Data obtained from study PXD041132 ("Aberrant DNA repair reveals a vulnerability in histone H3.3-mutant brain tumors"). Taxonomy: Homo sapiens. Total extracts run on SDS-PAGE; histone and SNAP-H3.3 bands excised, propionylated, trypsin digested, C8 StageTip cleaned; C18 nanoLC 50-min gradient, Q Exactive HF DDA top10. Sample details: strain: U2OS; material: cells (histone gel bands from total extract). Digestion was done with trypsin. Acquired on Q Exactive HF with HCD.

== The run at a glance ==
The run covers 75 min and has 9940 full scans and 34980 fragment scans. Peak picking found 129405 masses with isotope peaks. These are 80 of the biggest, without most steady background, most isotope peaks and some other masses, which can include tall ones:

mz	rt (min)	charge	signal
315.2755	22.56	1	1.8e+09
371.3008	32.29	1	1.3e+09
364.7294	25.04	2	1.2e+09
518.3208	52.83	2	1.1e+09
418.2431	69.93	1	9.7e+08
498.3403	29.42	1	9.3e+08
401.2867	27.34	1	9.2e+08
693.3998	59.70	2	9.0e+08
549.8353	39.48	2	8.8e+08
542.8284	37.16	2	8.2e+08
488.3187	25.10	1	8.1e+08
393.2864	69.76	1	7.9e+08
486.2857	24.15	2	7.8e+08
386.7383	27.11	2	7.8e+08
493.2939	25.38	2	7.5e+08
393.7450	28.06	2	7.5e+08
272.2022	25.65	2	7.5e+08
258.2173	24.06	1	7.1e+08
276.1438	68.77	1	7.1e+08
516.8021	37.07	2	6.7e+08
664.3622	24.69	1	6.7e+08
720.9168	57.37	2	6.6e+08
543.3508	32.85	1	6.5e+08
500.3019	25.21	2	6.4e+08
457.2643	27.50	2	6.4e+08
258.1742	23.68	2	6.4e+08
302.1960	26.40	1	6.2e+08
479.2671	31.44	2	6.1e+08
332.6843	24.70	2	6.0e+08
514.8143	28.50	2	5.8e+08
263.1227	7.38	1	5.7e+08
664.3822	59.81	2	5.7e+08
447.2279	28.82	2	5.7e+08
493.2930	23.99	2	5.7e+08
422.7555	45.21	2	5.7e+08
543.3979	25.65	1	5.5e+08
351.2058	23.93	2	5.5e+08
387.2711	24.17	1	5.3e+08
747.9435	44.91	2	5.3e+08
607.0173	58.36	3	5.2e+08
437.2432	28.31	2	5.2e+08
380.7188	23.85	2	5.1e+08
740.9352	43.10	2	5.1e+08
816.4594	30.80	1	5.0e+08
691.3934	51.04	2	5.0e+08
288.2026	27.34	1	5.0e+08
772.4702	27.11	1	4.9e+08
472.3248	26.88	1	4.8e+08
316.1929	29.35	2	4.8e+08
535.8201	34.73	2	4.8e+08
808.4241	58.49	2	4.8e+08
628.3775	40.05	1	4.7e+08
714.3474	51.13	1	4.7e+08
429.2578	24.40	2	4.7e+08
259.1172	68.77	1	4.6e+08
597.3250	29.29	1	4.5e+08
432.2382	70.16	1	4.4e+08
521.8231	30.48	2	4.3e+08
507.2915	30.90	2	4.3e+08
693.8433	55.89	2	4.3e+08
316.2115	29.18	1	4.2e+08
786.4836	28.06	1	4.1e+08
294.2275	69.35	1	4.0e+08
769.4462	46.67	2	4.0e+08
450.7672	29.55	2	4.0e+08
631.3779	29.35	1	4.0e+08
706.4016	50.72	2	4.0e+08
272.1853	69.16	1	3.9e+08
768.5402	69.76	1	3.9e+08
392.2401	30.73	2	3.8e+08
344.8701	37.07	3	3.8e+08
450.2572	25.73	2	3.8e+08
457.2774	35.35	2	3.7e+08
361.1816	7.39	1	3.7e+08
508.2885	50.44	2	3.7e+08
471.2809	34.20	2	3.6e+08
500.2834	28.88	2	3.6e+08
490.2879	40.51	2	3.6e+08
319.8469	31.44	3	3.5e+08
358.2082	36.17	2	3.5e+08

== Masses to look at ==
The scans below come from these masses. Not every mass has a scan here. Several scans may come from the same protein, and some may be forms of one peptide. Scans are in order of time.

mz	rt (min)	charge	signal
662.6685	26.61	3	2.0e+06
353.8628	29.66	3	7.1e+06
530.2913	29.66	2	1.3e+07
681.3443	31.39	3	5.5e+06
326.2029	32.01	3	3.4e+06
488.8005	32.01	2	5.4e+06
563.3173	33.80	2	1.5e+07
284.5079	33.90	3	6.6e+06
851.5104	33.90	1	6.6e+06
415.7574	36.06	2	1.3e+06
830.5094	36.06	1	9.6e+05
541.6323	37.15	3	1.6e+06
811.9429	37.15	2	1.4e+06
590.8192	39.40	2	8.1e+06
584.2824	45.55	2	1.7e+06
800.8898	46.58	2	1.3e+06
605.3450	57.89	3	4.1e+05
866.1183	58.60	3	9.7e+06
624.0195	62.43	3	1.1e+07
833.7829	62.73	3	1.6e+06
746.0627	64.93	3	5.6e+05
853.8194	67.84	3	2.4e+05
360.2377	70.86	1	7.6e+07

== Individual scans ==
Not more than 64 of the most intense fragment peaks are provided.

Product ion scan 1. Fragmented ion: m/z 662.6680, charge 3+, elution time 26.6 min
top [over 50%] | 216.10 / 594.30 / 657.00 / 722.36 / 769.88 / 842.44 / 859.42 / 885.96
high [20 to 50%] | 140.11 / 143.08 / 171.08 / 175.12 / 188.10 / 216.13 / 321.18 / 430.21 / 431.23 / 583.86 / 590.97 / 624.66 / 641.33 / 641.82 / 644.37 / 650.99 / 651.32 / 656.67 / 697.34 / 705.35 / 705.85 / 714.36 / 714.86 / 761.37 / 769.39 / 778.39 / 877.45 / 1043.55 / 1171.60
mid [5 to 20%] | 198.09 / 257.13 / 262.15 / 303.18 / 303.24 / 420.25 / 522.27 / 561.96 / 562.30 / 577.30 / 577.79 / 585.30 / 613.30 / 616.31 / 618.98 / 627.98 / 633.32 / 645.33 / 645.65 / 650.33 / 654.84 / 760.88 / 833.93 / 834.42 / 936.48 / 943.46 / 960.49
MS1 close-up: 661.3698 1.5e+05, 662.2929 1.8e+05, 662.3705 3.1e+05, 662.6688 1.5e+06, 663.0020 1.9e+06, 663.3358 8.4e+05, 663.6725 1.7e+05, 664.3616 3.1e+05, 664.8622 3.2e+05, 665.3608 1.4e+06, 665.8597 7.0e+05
Assigned peaks: {"859.42": "y6", "885.96": "y13 2+", "722.36": "y5", "657.00": "prec-NH3 3+", "594.30": "y4", "842.44": "y12 2+", "216.10": "b2", "778.39": "b12 2+", "188.10": "a2", "769.39": "b12-H2O 2+", "175.12": "y1", "590.97": "y13 3+", "705.85": "y10-NH3 2+", "1043.55": "y7", "656.67": "prec-H2O 3+", "641.82": "y9-NH3 2+", "624.66": "y14 3+", "216.13": "int(SK)", "430.21": "y6 2+", "877.45": "y13-NH3 2+", "714.86": "y10 2+ M+1", "714.36": "y10 2+", "1171.60": "y8", "562.30": "y12 3+ M+1", "303.18": "y2", "577.79": "y8-NH3 2+", "834.42": "y12-NH3 2+ M+1", "561.96": "y12 3+", "650.33": "y9 2+", "522.27": "y7 2+", "936.48": "y14 2+", "198.09": "b2-H2O", "833.93": "y12-NH3 2+", "257.13": "int(QQ)", "943.46": "b8"}
Leading candidate: NTSKQQQQK(+56.03)HQYQQR
Match probability: 0.90
Alternative assignments: none close
From: Eukaryotic translation initiation factor 3 subunit H (EIF3H, O15372)

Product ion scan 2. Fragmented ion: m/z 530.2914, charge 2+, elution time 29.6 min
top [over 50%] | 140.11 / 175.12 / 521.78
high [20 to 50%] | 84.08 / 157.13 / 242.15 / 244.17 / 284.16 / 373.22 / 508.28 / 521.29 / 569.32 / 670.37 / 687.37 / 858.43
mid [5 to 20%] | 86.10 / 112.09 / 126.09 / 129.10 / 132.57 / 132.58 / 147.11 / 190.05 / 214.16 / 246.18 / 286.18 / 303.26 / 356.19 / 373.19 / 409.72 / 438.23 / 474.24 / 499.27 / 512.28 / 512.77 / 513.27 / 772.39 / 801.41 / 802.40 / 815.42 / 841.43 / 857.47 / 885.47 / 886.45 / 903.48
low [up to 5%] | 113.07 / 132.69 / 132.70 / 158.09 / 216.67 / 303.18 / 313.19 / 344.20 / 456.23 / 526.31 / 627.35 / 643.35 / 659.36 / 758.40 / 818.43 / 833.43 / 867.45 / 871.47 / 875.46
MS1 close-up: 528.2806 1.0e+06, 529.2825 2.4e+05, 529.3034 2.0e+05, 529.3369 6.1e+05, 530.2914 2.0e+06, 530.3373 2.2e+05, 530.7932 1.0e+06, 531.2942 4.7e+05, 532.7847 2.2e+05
Assigned peaks: {"521.78": "prec-NH3 2+", "175.12": "y1", "242.15": "b2", "858.43": "y8-NH3", "373.22": "y3", "670.37": "y6-NH3", "521.29": "prec-H2O 2+", "687.37": "b6", "569.32": "y5-NH3", "157.13": "a1", "801.41": "y7-NH3", "112.09": "immonium R-NH3", "885.47": "b8", "373.19": "b3", "857.47": "a8", "214.16": "a2", "356.19": "y3-NH3", "438.23": "y8 2+", "474.24": "b4", "409.72": "y7 2+", "875.46": "y8", "344.20": "y6 2+", "456.23": "b4-H2O", "158.09": "y1-NH3", "867.45": "b8-H2O", "818.43": "y7"}
Leading candidate: K(+56.03)GMTGRPTR
Match probability: 0.90
Alternative assignments: none close
From: Cytosol aminopeptidase (LAP3, P28838)

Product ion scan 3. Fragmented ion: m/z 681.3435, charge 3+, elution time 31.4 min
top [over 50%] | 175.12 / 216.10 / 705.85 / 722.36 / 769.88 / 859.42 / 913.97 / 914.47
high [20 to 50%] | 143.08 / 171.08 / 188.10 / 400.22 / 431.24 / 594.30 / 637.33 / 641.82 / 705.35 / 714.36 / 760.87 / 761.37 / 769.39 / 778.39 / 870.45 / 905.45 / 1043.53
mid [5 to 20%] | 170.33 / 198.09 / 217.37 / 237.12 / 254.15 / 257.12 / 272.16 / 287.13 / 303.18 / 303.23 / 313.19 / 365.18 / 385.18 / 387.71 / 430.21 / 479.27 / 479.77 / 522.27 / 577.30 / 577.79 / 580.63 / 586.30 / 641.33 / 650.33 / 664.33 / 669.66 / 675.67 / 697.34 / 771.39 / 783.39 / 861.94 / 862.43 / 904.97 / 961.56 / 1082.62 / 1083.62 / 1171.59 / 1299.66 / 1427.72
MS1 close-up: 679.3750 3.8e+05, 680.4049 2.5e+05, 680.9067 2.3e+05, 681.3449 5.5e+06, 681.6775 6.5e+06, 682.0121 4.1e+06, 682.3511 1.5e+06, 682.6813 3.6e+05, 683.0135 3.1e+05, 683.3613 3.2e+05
Against scan 1, the neutral mass is about 56.03 Da heavier. Shared peaks include that scan's y5, y6, y6 2+, y7, y7 2+, y8, y9 2+ and y10 2+. Moved by the same mass, divided by the ion's charge: scan 1's y12 2+ to 870.45, y13 2+ to 913.97.
Assigned peaks: {"769.88": "y11-NH3 2+", "859.42": "y6", "913.97": "y13 2+", "705.85": "y10-NH3 2+", "175.12": "y1", "722.36": "y5", "216.10": "b2", "870.45": "y12 2+", "188.10": "a2", "778.39": "y11 2+", "594.30": "y4", "714.36": "y10 2+", "905.45": "y13-NH3 2+", "641.82": "y9-NH3 2+", "1043.53": "y7", "400.22": "int(SK(+56.03)Q)", "431.24": "y3", "577.79": "y8-NH3 2+", "522.27": "y7 2+", "272.16": "int(SK(+56.03))", "1171.59": "y8", "650.33": "y9 2+", "1299.66": "y9", "313.19": "int(K(+56.03)Q)", "675.67": "prec-NH3 3+", "430.21": "y6 2+", "303.18": "y2", "257.12": "int(QQ)", "254.15": "int(SK(+56.03)-H2O)", "198.09": "b2-H2O", "861.94": "y12-NH3 2+", "1427.72": "y10", "586.30": "y8 2+", "385.18": "int(QQQ)"}
Leading candidate: NTSK(+56.03)QQQQK(+56.03)HQYQQR
Match probability: 0.90
Alternative assignments: none close
From: Eukaryotic translation initiation factor 3 subunit H (EIF3H, O15372)

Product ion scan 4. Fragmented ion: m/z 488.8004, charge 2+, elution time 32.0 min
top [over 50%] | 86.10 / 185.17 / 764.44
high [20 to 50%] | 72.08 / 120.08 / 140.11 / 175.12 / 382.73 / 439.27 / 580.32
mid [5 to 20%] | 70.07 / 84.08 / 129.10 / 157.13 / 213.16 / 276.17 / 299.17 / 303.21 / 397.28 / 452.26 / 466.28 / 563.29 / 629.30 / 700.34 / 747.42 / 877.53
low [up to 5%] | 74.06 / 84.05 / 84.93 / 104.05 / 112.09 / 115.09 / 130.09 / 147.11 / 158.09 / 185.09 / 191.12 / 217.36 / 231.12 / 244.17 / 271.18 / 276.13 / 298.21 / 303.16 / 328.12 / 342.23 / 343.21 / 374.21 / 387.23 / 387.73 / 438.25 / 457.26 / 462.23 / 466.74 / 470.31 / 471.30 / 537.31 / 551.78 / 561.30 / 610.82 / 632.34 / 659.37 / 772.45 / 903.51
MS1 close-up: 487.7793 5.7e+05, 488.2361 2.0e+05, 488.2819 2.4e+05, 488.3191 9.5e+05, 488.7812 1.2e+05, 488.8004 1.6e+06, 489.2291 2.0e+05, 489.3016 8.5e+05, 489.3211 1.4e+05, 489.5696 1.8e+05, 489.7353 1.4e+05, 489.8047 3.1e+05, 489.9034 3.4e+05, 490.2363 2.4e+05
Assigned peaks: {"764.44": "y5", "185.17": "a2", "86.10": "immonium L/I", "439.27": "y6 2+", "580.32": "y4", "175.12": "y1", "382.73": "y5 2+", "72.08": "immonium V", "84.08": "immonium K-NH3", "877.53": "y6", "213.16": "b2", "466.28": "y3", "747.42": "y5-NH3", "563.29": "y4-NH3", "397.28": "b3", "303.21": "y2", "299.17": "int(K(+56.03)N)", "271.18": "int(K(+56.03)N-CO)", "112.09": "immonium R-NH3", "462.23": "int(K(+56.03)NY)", "298.21": "int(IK(+56.03))", "158.09": "y1-NH3", "374.21": "y5-NH3 2+"}
Leading candidate: VIK(+56.03)NYKR
Match probability: 0.90
Alternative assignments: none close
From: Melanoma-associated antigen 4 (MAGEA4, P43358) (or a close relative)

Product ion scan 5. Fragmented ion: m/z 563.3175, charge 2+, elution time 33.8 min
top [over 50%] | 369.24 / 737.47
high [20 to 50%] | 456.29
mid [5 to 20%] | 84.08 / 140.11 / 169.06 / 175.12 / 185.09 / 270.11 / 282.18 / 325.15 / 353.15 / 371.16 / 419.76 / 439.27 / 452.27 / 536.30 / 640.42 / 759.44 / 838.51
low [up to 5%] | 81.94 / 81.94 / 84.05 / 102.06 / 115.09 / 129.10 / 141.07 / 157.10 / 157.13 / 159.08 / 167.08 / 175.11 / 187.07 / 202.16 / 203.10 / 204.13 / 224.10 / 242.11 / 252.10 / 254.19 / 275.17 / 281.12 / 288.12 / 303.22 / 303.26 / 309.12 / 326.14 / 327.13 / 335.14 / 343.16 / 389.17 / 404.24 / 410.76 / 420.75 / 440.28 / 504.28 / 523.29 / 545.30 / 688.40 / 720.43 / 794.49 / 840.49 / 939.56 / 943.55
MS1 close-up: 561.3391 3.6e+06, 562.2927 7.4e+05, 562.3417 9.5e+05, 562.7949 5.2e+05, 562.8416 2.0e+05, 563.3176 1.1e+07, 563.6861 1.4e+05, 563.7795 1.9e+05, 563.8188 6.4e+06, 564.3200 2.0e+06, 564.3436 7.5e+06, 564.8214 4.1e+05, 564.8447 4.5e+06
Assigned peaks: {"737.47": "y5", "369.24": "y5 2+", "456.29": "y3", "371.16": "b4-H2O", "838.51": "y6", "419.76": "y6 2+", "270.11": "b3-H2O", "185.09": "int(TT-H2O)", "282.18": "int(PK(+56.03))", "175.12": "y1", "640.42": "y4", "439.27": "y3-NH3", "169.06": "b2-H2O", "187.07": "b2", "288.12": "b3", "410.76": "y6-H2O 2+", "254.19": "int(PK(+56.03)-CO)", "203.10": "int(TT)", "939.56": "y7", "84.05": "immonium E-H2O", "389.17": "b4", "102.06": "a1", "159.08": "a2"}
Leading candidate: EGTTPK(+56.03)PK(+56.03)R
Match probability: 0.90
Alternative assignments: none close
From: Large ribosomal subunit protein eL37 (RPL37, P61927)

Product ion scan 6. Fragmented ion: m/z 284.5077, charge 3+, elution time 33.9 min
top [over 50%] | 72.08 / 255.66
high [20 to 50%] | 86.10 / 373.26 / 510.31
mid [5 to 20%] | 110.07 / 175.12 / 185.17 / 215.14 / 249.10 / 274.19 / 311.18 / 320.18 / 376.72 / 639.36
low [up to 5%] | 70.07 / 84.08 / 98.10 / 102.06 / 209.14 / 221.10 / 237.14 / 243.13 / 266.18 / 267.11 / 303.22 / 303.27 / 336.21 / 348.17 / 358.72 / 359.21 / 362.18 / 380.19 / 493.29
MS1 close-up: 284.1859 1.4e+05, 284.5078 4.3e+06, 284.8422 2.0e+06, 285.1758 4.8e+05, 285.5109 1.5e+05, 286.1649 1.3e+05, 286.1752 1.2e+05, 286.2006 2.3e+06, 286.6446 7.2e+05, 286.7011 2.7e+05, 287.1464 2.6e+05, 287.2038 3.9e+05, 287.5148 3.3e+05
Assigned peaks: {"72.08": "immonium V", "255.66": "y4 2+", "86.10": "immonium L/I", "510.31": "y4", "373.26": "y3", "376.72": "y6 2+", "311.18": "y5-H2O 2+", "110.07": "immonium H", "215.14": "int(LE-CO)", "274.19": "y2", "175.12": "y1", "249.10": "int(EH-H2O)", "320.18": "y5 2+", "639.36": "y5", "185.17": "a2", "380.19": "int(LEH)", "243.13": "int(LE)", "267.11": "int(EH)", "237.14": "int(HV)", "209.14": "int(HV-CO)", "102.06": "immonium E", "336.21": "int(HVV)", "493.29": "y4-NH3", "362.18": "int(LEH-H2O)"}
Leading candidate: VLEHVVR
Match probability: 0.99
Alternative assignments: none close
From: Melanoma-associated antigen 4 (MAGEA4, P43358) (or a close relative)

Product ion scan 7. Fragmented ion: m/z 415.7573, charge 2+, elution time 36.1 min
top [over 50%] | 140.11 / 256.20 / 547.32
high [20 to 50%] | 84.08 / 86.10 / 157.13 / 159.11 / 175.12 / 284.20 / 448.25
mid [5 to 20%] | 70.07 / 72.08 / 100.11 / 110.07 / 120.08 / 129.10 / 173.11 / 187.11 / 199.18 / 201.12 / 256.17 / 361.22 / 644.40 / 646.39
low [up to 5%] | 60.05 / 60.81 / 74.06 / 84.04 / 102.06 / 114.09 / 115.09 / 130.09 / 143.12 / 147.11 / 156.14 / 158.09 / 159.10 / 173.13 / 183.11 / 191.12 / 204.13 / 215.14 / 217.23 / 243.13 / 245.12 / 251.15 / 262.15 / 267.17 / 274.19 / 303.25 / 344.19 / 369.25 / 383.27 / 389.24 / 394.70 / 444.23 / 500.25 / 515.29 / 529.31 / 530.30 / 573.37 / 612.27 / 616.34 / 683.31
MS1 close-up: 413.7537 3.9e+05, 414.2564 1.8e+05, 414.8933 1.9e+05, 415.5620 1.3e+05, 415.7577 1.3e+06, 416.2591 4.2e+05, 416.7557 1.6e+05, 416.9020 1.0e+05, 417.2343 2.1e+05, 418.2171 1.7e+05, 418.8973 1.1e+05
Assigned peaks: {"256.20": "a2", "547.32": "y5", "159.11": "int(VS-CO)", "448.25": "y4", "157.13": "a1", "284.20": "b2", "175.12": "y1", "72.08": "immonium V", "646.39": "y6", "187.11": "int(VS)", "361.22": "y3", "245.12": "y2-NH3", "529.31": "y5-H2O", "262.15": "y2", "383.27": "b3", "158.09": "y1-NH3", "344.19": "y3-NH3", "60.05": "immonium S", "267.17": "b2-NH3"}
Leading candidate: K(+56.03)VVSVSR
Match probability: 0.90
Alternative assignments: none close
From: Guanine nucleotide-binding protein-like 1 (GNL1, P36915)

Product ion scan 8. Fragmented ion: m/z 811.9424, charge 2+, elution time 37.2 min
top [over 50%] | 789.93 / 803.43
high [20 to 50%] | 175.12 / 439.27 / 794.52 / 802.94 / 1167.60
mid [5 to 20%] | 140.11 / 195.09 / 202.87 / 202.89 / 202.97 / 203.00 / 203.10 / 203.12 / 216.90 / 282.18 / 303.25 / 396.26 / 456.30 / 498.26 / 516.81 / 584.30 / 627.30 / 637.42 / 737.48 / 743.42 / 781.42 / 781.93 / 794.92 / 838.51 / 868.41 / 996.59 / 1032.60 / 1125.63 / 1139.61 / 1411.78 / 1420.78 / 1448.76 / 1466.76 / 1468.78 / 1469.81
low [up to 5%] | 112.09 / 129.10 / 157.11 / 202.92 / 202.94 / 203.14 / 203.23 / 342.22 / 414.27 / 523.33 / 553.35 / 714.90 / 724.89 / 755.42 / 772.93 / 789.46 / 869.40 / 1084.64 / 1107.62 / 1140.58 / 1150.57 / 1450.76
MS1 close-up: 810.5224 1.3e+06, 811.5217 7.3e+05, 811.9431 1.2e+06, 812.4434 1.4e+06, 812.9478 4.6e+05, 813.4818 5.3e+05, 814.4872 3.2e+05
Relative to scan 5, the neutral mass is about 497.25 Da heavier. Recurring here: scan 5's y1, y3, y5 and y6.
Assigned peaks: {"803.43": "prec-NH3 2+", "175.12": "y1", "802.94": "prec-H2O 2+", "439.27": "y3-NH3", "1167.60": "b10", "996.59": "y8", "1125.63": "y9", "195.09": "b2", "1139.61": "a10", "456.30": "y3", "282.18": "int(PK(+56.03))", "737.48": "y5", "1468.78": "y12-NH3", "1448.76": "b12", "498.26": "b4", "868.41": "b8-H2O", "584.30": "b10 2+", "1411.78": "y11-NH3", "627.30": "b5", "1420.78": "a12", "838.51": "y6", "743.42": "y12 2+", "1107.62": "y9-H2O", "342.22": "y2-NH3", "869.40": "b8-NH3", "714.90": "y11 2+", "157.11": "y1-H2O", "724.89": "b12 2+", "1150.57": "b10-NH3", "112.09": "immonium R-NH3"}
Leading candidate: HGFREGTTPK(+56.03)PK(+56.03)R
Match probability: 0.90
Alternative assignments: none close
From: Large ribosomal subunit protein eL37 (RPL37, P61927)

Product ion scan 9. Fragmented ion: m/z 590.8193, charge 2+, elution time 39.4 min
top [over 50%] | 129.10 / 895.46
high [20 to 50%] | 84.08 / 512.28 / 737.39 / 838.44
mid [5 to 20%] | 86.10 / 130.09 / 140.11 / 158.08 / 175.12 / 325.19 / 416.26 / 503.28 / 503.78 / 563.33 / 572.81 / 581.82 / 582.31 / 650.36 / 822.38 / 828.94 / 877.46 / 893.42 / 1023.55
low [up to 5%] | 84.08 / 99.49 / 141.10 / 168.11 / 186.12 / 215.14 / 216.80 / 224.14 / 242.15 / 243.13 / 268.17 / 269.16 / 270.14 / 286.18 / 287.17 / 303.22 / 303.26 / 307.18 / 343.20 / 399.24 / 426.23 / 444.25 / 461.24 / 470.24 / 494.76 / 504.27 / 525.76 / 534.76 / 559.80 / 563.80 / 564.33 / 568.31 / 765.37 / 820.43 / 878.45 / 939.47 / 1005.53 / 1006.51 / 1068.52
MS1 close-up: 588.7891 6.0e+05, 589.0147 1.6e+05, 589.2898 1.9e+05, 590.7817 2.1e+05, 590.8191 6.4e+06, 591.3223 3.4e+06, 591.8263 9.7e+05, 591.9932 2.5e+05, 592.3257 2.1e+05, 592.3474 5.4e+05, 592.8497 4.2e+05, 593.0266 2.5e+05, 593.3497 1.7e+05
Assigned peaks: none made
Leading candidate: unknown

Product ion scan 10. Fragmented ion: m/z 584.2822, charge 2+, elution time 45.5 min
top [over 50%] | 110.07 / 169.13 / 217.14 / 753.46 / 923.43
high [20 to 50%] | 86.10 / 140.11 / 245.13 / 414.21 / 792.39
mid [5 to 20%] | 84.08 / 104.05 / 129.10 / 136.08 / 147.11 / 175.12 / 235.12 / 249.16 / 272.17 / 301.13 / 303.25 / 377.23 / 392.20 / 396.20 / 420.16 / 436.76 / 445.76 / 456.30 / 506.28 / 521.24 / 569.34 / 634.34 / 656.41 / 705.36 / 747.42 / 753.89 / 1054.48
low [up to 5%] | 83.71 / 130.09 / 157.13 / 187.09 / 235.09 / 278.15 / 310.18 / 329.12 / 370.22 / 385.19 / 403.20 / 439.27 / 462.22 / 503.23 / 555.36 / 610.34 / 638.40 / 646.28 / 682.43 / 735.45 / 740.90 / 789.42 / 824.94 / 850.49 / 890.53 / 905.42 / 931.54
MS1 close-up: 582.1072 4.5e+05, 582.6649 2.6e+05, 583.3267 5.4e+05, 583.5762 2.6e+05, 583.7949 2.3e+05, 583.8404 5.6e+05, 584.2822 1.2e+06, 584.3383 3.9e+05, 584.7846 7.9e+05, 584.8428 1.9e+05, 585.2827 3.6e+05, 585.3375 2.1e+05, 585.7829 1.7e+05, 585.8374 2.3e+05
Assigned peaks: {"923.43": "y7", "217.14": "a2", "86.10": "immonium L/I", "792.39": "y6", "245.13": "b2", "84.08": "immonium K-NH3", "104.05": "immonium M", "1054.48": "y8", "521.24": "y4", "705.36": "y5", "392.20": "y3", "129.10": "y1-H2O", "147.11": "y1", "462.22": "y7 2+", "905.42": "y7-H2O", "130.09": "y1-NH3", "385.19": "int(MSK(+56.03)-H2O)", "503.23": "y4-H2O", "278.15": "y2", "403.20": "int(MSK(+56.03))"}
Leading candidate: LMMSK(+56.03)ENMK
Match probability: 0.90
Alternative assignments: none close
From: Ubiquitin-conjugating enzyme E2 variant 1 (UBE2V1, Q13404) (or a close relative)

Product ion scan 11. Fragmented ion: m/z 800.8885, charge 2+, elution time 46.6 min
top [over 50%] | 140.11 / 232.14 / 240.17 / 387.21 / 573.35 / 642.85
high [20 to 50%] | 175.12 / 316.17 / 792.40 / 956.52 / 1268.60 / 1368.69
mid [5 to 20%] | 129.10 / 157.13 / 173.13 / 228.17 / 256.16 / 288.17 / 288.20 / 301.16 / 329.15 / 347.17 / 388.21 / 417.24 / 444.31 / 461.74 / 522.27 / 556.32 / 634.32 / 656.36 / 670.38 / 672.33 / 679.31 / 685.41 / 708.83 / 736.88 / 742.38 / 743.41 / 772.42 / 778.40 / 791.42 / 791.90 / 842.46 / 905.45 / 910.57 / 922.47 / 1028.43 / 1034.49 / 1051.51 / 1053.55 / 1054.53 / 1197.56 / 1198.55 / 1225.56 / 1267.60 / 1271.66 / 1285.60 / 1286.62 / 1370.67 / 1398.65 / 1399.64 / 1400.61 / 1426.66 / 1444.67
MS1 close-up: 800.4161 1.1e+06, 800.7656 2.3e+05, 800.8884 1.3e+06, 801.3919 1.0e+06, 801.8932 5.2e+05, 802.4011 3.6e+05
Assigned peaks: {"573.35": "y4", "387.21": "b3", "175.12": "y1", "1268.60": "y10-NH3", "316.17": "b2", "157.13": "a1", "1197.56": "y9-NH3", "1034.49": "y8-NH3", "905.45": "y7-NH3", "444.31": "y3", "922.47": "y7", "1399.64": "y11-NH3", "556.32": "y4-NH3", "1285.60": "y10", "461.74": "y7 2+", "742.38": "y6-NH3", "1051.51": "y8", "708.83": "y11 2+", "1028.43": "b8", "1267.60": "y10-H2O", "288.20": "y2", "288.17": "a2", "679.31": "b5", "1398.65": "y11-H2O", "1426.66": "b11"}
Leading candidate: K(+56.03)MAYEYADERLR
Match probability: 0.80
Alternative assignments: (+56.03)-KMAYEYADERLR [0.10]
The peaks do not settle the modification site.
From: Small ribosomal subunit protein uS14m (MRPS14, O60783)

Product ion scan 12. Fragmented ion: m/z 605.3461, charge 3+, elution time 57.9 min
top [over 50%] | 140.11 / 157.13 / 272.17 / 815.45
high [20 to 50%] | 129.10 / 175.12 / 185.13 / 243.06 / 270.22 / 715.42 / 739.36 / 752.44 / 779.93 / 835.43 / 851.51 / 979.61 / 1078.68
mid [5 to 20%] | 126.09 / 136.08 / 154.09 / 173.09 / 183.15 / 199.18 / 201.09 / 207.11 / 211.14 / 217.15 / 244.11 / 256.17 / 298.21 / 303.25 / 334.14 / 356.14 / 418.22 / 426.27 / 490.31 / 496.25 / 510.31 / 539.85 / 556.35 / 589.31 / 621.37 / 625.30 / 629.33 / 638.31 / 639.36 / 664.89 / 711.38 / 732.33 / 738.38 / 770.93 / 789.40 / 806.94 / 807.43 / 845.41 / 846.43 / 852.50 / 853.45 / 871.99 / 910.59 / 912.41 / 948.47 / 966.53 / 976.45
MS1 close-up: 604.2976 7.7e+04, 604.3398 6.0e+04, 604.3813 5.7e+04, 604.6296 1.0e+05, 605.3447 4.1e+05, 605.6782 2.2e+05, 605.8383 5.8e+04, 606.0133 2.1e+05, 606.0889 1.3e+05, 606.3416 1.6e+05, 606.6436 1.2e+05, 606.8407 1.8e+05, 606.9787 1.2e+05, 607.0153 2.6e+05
Against scan 6, this peptide measures about 962.52 Da heavier. The peaks in common include scan 6's y1, y4 and y5.
Assigned peaks: {"157.13": "a2", "815.45": "y14 2+", "185.13": "b2", "979.61": "y8", "715.42": "y12 2+", "175.12": "y1", "851.51": "y7", "752.44": "y6", "779.93": "y13 2+", "835.43": "b8", "1078.68": "y9", "510.31": "y4", "664.89": "y11 2+", "136.08": "immonium Y", "490.31": "y8 2+", "639.36": "y5", "201.09": "int(AE)", "256.17": "b3", "806.94": "y14-NH3 2+", "770.93": "b14 2+", "173.09": "int(AE-CO)", "539.85": "y9 2+", "621.37": "y10 2+", "871.99": "y15 2+"}
Leading candidate: ALAETSYVKVLEHVVR
Match probability: 0.99
Alternative assignments: none close
From: Melanoma-associated antigen 4 (MAGEA4, P43358) (or a close relative)

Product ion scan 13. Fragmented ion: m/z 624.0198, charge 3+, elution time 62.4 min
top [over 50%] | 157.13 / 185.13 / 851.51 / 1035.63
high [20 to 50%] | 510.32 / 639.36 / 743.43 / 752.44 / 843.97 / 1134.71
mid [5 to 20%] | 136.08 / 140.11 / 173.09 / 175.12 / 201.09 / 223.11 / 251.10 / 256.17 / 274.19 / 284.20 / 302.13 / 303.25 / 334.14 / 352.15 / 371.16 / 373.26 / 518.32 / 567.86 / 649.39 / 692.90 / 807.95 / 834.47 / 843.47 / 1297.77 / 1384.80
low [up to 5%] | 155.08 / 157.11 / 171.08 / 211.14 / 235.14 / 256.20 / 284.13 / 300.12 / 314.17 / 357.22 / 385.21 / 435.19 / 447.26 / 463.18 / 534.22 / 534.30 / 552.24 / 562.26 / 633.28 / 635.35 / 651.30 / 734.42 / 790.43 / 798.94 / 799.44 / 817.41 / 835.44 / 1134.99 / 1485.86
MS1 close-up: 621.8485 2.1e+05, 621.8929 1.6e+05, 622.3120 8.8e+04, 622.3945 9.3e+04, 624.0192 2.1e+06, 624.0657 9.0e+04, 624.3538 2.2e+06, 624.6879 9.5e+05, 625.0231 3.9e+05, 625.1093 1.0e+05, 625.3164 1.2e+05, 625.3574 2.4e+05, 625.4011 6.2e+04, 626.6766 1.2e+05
Against scan 12, this peptide measures about 56.02 Da heavier. Recurring here: that scan's b2, b3, y1, y4, y5, y6 and y7. Moved by the same mass, divided by the ion's charge: that scan's b14 2+ to 798.94, y8 to 1035.63, y8 2+ to 518.32, y9 to 1134.71, y9 2+ to 567.86.
Assigned peaks: {"157.13": "a2", "1035.63": "y8", "851.51": "y7", "185.13": "b2", "752.44": "y6", "1134.71": "y9", "510.32": "y4", "639.36": "y5", "843.97": "y14 2+ M+1", "743.43": "y12 2+", "843.47": "y14 2+", "201.09": "int(AE)", "692.90": "y11 2+", "175.12": "y1", "567.86": "y9 2+", "518.32": "y8 2+", "649.39": "y10 2+", "136.08": "immonium Y", "256.17": "b3", "173.09": "int(AE-CO)", "1297.77": "y10", "807.95": "y13 2+", "274.19": "y2", "373.26": "y3", "284.20": "int(VK(+56.03))", "834.47": "y14-H2O 2+", "334.14": "int(TSY-H2O)", "1384.80": "y11", "302.13": "int(AET)", "251.10": "int(SY)", "352.15": "int(TSY)", "223.11": "int(SY-CO)", "799.44": "y13-NH3 2+", "284.13": "int(AET-H2O)", "447.26": "int(YVK(+56.03))", "817.41": "b8-H2O", "1485.86": "y12", "798.94": "b14 2+", "314.17": "int(LAE)", "385.21": "b4", "790.43": "b14-NH3 2+"}
Leading candidate: ALAETSYVK(+56.03)VLEHVVR
Match probability: 0.90
Alternative assignments: none close
From: Melanoma-associated antigen 4 (MAGEA4, P43358) (or a close relative)

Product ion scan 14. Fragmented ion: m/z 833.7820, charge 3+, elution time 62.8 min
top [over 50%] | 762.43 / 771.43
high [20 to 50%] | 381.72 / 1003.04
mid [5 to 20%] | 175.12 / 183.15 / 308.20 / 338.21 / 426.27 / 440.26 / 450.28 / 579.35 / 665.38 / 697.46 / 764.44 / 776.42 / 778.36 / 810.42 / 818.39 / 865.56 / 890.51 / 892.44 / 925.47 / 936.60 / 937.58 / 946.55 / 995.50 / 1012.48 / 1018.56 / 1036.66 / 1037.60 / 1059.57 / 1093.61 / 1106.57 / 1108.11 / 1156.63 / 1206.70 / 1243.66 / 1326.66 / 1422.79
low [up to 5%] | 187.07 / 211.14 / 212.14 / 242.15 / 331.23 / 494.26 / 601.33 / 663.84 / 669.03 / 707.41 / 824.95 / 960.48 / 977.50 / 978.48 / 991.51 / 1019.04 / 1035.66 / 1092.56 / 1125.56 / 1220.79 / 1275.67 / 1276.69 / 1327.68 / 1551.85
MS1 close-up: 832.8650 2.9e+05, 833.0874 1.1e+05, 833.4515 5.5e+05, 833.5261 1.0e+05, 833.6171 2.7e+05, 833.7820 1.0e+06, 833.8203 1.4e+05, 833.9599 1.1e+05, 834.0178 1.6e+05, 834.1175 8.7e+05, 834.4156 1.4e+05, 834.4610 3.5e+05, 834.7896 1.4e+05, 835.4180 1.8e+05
Assigned peaks: {"762.43": "y7", "771.43": "y20 3+", "1003.04": "y17 2+", "381.72": "y7 2+", "308.20": "int(PPL)", "440.26": "y4", "1093.61": "y9", "665.38": "y6", "946.55": "y8", "1108.11": "y19 2+", "175.12": "y1", "1156.63": "y20 2+", "1206.70": "y10", "187.07": "b2", "494.26": "b5"}
Leading candidate: GEPPLPEEDLSKLFK(+56.03)PPQPPAR at M+1
Match probability: 0.90
Alternative assignments: none close
From: Eukaryotic translation initiation factor 3 subunit H (EIF3H, O15372)

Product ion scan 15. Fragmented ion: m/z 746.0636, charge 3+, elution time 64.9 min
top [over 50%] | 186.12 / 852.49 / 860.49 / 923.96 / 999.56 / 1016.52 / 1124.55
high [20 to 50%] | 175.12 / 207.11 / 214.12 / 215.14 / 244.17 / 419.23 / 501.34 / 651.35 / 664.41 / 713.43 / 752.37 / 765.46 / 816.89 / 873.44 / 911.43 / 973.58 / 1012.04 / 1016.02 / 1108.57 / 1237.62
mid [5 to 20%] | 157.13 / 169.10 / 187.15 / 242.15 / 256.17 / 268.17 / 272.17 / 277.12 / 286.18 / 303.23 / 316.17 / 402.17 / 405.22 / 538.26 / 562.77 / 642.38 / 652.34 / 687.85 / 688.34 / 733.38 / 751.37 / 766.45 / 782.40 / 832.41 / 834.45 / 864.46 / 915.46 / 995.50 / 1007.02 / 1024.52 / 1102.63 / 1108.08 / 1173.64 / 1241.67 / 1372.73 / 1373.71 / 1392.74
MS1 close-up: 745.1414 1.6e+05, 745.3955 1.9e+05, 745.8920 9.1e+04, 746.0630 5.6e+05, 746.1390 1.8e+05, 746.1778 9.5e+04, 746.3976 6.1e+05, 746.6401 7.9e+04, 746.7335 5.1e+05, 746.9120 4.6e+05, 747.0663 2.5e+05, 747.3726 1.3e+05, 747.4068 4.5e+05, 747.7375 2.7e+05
Assigned peaks: {"186.12": "a2", "852.49": "y7", "1124.55": "b9", "999.56": "y8", "1012.04": "y16 2+", "501.34": "y4", "664.41": "y5", "765.46": "y6", "1237.62": "b10", "214.12": "b2", "864.46": "b7", "538.26": "int(TK(+56.03)DH)", "1372.73": "y11", "751.37": "b6", "562.77": "b9 2+", "995.50": "b8", "405.22": "int(YGK(+56.03))", "1241.67": "y10"}
Leading candidate: NVTK(+56.03)DHIMEIFSTYGK(+56.03)IK
Match probability: 0.85
Alternative assignments: something unlisted [0.15]
From: RNA-binding protein with serine-rich domain 1 (RNPS1, Q15287)

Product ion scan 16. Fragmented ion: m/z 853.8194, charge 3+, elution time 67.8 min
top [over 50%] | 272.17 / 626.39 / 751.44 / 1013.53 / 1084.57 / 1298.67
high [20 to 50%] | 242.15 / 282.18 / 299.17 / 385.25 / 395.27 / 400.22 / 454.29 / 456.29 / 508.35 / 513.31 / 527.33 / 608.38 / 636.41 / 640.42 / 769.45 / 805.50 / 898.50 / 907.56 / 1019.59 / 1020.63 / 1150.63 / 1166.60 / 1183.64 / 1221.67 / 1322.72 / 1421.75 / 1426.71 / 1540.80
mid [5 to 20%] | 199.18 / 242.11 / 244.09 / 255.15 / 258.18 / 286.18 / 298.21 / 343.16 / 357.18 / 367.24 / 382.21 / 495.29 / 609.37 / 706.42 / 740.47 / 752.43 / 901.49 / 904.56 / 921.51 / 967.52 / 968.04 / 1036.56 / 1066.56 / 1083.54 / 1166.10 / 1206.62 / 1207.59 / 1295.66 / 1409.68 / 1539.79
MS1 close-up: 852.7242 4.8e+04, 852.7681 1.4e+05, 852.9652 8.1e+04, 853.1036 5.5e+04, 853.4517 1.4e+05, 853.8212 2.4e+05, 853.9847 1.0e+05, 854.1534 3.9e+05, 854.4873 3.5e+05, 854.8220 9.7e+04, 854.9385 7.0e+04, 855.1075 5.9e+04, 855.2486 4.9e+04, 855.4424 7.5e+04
Assigned peaks: {"1084.57": "y10", "1013.53": "y9", "272.17": "y2", "626.39": "b5", "1298.67": "y12", "751.44": "y7-H2O", "385.25": "y3", "527.33": "y5", "395.27": "int(LPK(+56.03))", "456.29": "y4", "282.18": "int(PK(+56.03))", "898.50": "y8", "1166.60": "y11-NH3", "907.56": "b7", "1426.71": "y13", "299.17": "b2", "608.38": "b5-H2O", "1020.63": "b8", "513.31": "b4", "1183.64": "y11", "508.35": "int(ILPK(+56.03))", "769.45": "y7", "242.15": "int(LQ)", "636.41": "int(PK(+56.03)ILQ)", "1540.80": "y14 M+1", "400.22": "b3", "454.29": "b7 2+", "640.42": "y6", "495.29": "b4-H2O", "357.18": "int(LQD)", "382.21": "b3-H2O", "244.09": "int(QD)", "255.15": "y2-NH3", "706.42": "b6-NH3", "1539.79": "y14", "609.37": "b5-NH3", "752.43": "y7-NH3", "343.16": "int(QDV)", "1066.56": "y10-H2O", "298.21": "int(K(+56.03)I)", "967.52": "y17 2+", "1409.68": "y13-NH3"}
Leading candidate: K(+56.03)NTILPK(+56.03)ILQDVADEEIAALPR
Match probability: 0.80
Alternative assignments: (+56.03)-KNTILPK(+56.03)ILQDVADEEIAALPR [0.10]
The peaks do not settle the modification site.
From: Small ribosomal subunit protein uS14m (MRPS14, O60783)

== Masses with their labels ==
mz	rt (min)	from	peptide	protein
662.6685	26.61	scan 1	NTSKQQQQK(+56.03)HQYQQR	EIF3H
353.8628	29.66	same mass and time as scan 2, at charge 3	K(+56.03)GMTGRPTR	LAP3
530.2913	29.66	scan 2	K(+56.03)GMTGRPTR	LAP3
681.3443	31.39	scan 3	NTSK(+56.03)QQQQK(+56.03)HQYQQR	EIF3H
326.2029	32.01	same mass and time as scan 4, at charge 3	VIK(+56.03)NYKR	MAGEA4 (or a close relative)
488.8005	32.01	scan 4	VIK(+56.03)NYKR	MAGEA4 (or a close relative)
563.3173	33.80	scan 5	EGTTPK(+56.03)PK(+56.03)R	RPL37
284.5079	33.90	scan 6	VLEHVVR	MAGEA4 (or a close relative)
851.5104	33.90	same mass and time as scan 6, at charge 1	VLEHVVR	MAGEA4 (or a close relative)
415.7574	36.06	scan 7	K(+56.03)VVSVSR	GNL1
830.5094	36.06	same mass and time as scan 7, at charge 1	K(+56.03)VVSVSR	GNL1
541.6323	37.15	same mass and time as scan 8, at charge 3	HGFREGTTPK(+56.03)PK(+56.03)R	RPL37
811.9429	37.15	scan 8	HGFREGTTPK(+56.03)PK(+56.03)R	RPL37
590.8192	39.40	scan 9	unassigned	-
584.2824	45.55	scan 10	LMMSK(+56.03)ENMK	UBE2V1 (or a close relative)
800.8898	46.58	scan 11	K(+56.03)MAYEYADERLR (site uncertain)	MRPS14
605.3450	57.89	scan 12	ALAETSYVKVLEHVVR	MAGEA4 (or a close relative)
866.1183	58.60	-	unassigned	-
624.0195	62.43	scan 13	ALAETSYVK(+56.03)VLEHVVR	MAGEA4 (or a close relative)
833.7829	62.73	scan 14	GEPPLPEEDLSKLFK(+56.03)PPQPPAR at M+1	EIF3H
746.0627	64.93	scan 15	NVTK(+56.03)DHIMEIFSTYGK(+56.03)IK	RNPS1
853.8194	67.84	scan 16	K(+56.03)NTILPK(+56.03)ILQDVADEEIAALPR (site uncertain)	MRPS14
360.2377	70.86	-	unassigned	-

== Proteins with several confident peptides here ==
- Scans 1, 3 and 14: 2 peptides of Eukaryotic translation initiation factor 3 subunit H (EIF3H, O15372). These scans cover residues 266-280 and 292-313 of its 352 residues.
- Scans 4, 6, 12 and 13: 3 peptides of Melanoma-associated antigen 4 (MAGEA4, P43358). These scans cover residues 140-146 and 278-293 of its 317 residues. Each could also come from a close relative.
- Scans 5 and 8: 2 peptides of Large ribosomal subunit protein eL37 (RPL37, P61927). These scans cover residues 76-88 of its 97 residues.
- Scans 11 and 16: 2 peptides of Small ribosomal subunit protein uS14m (MRPS14, O60783). These scans cover residues 42-53 and 59-80 of its 128 residues.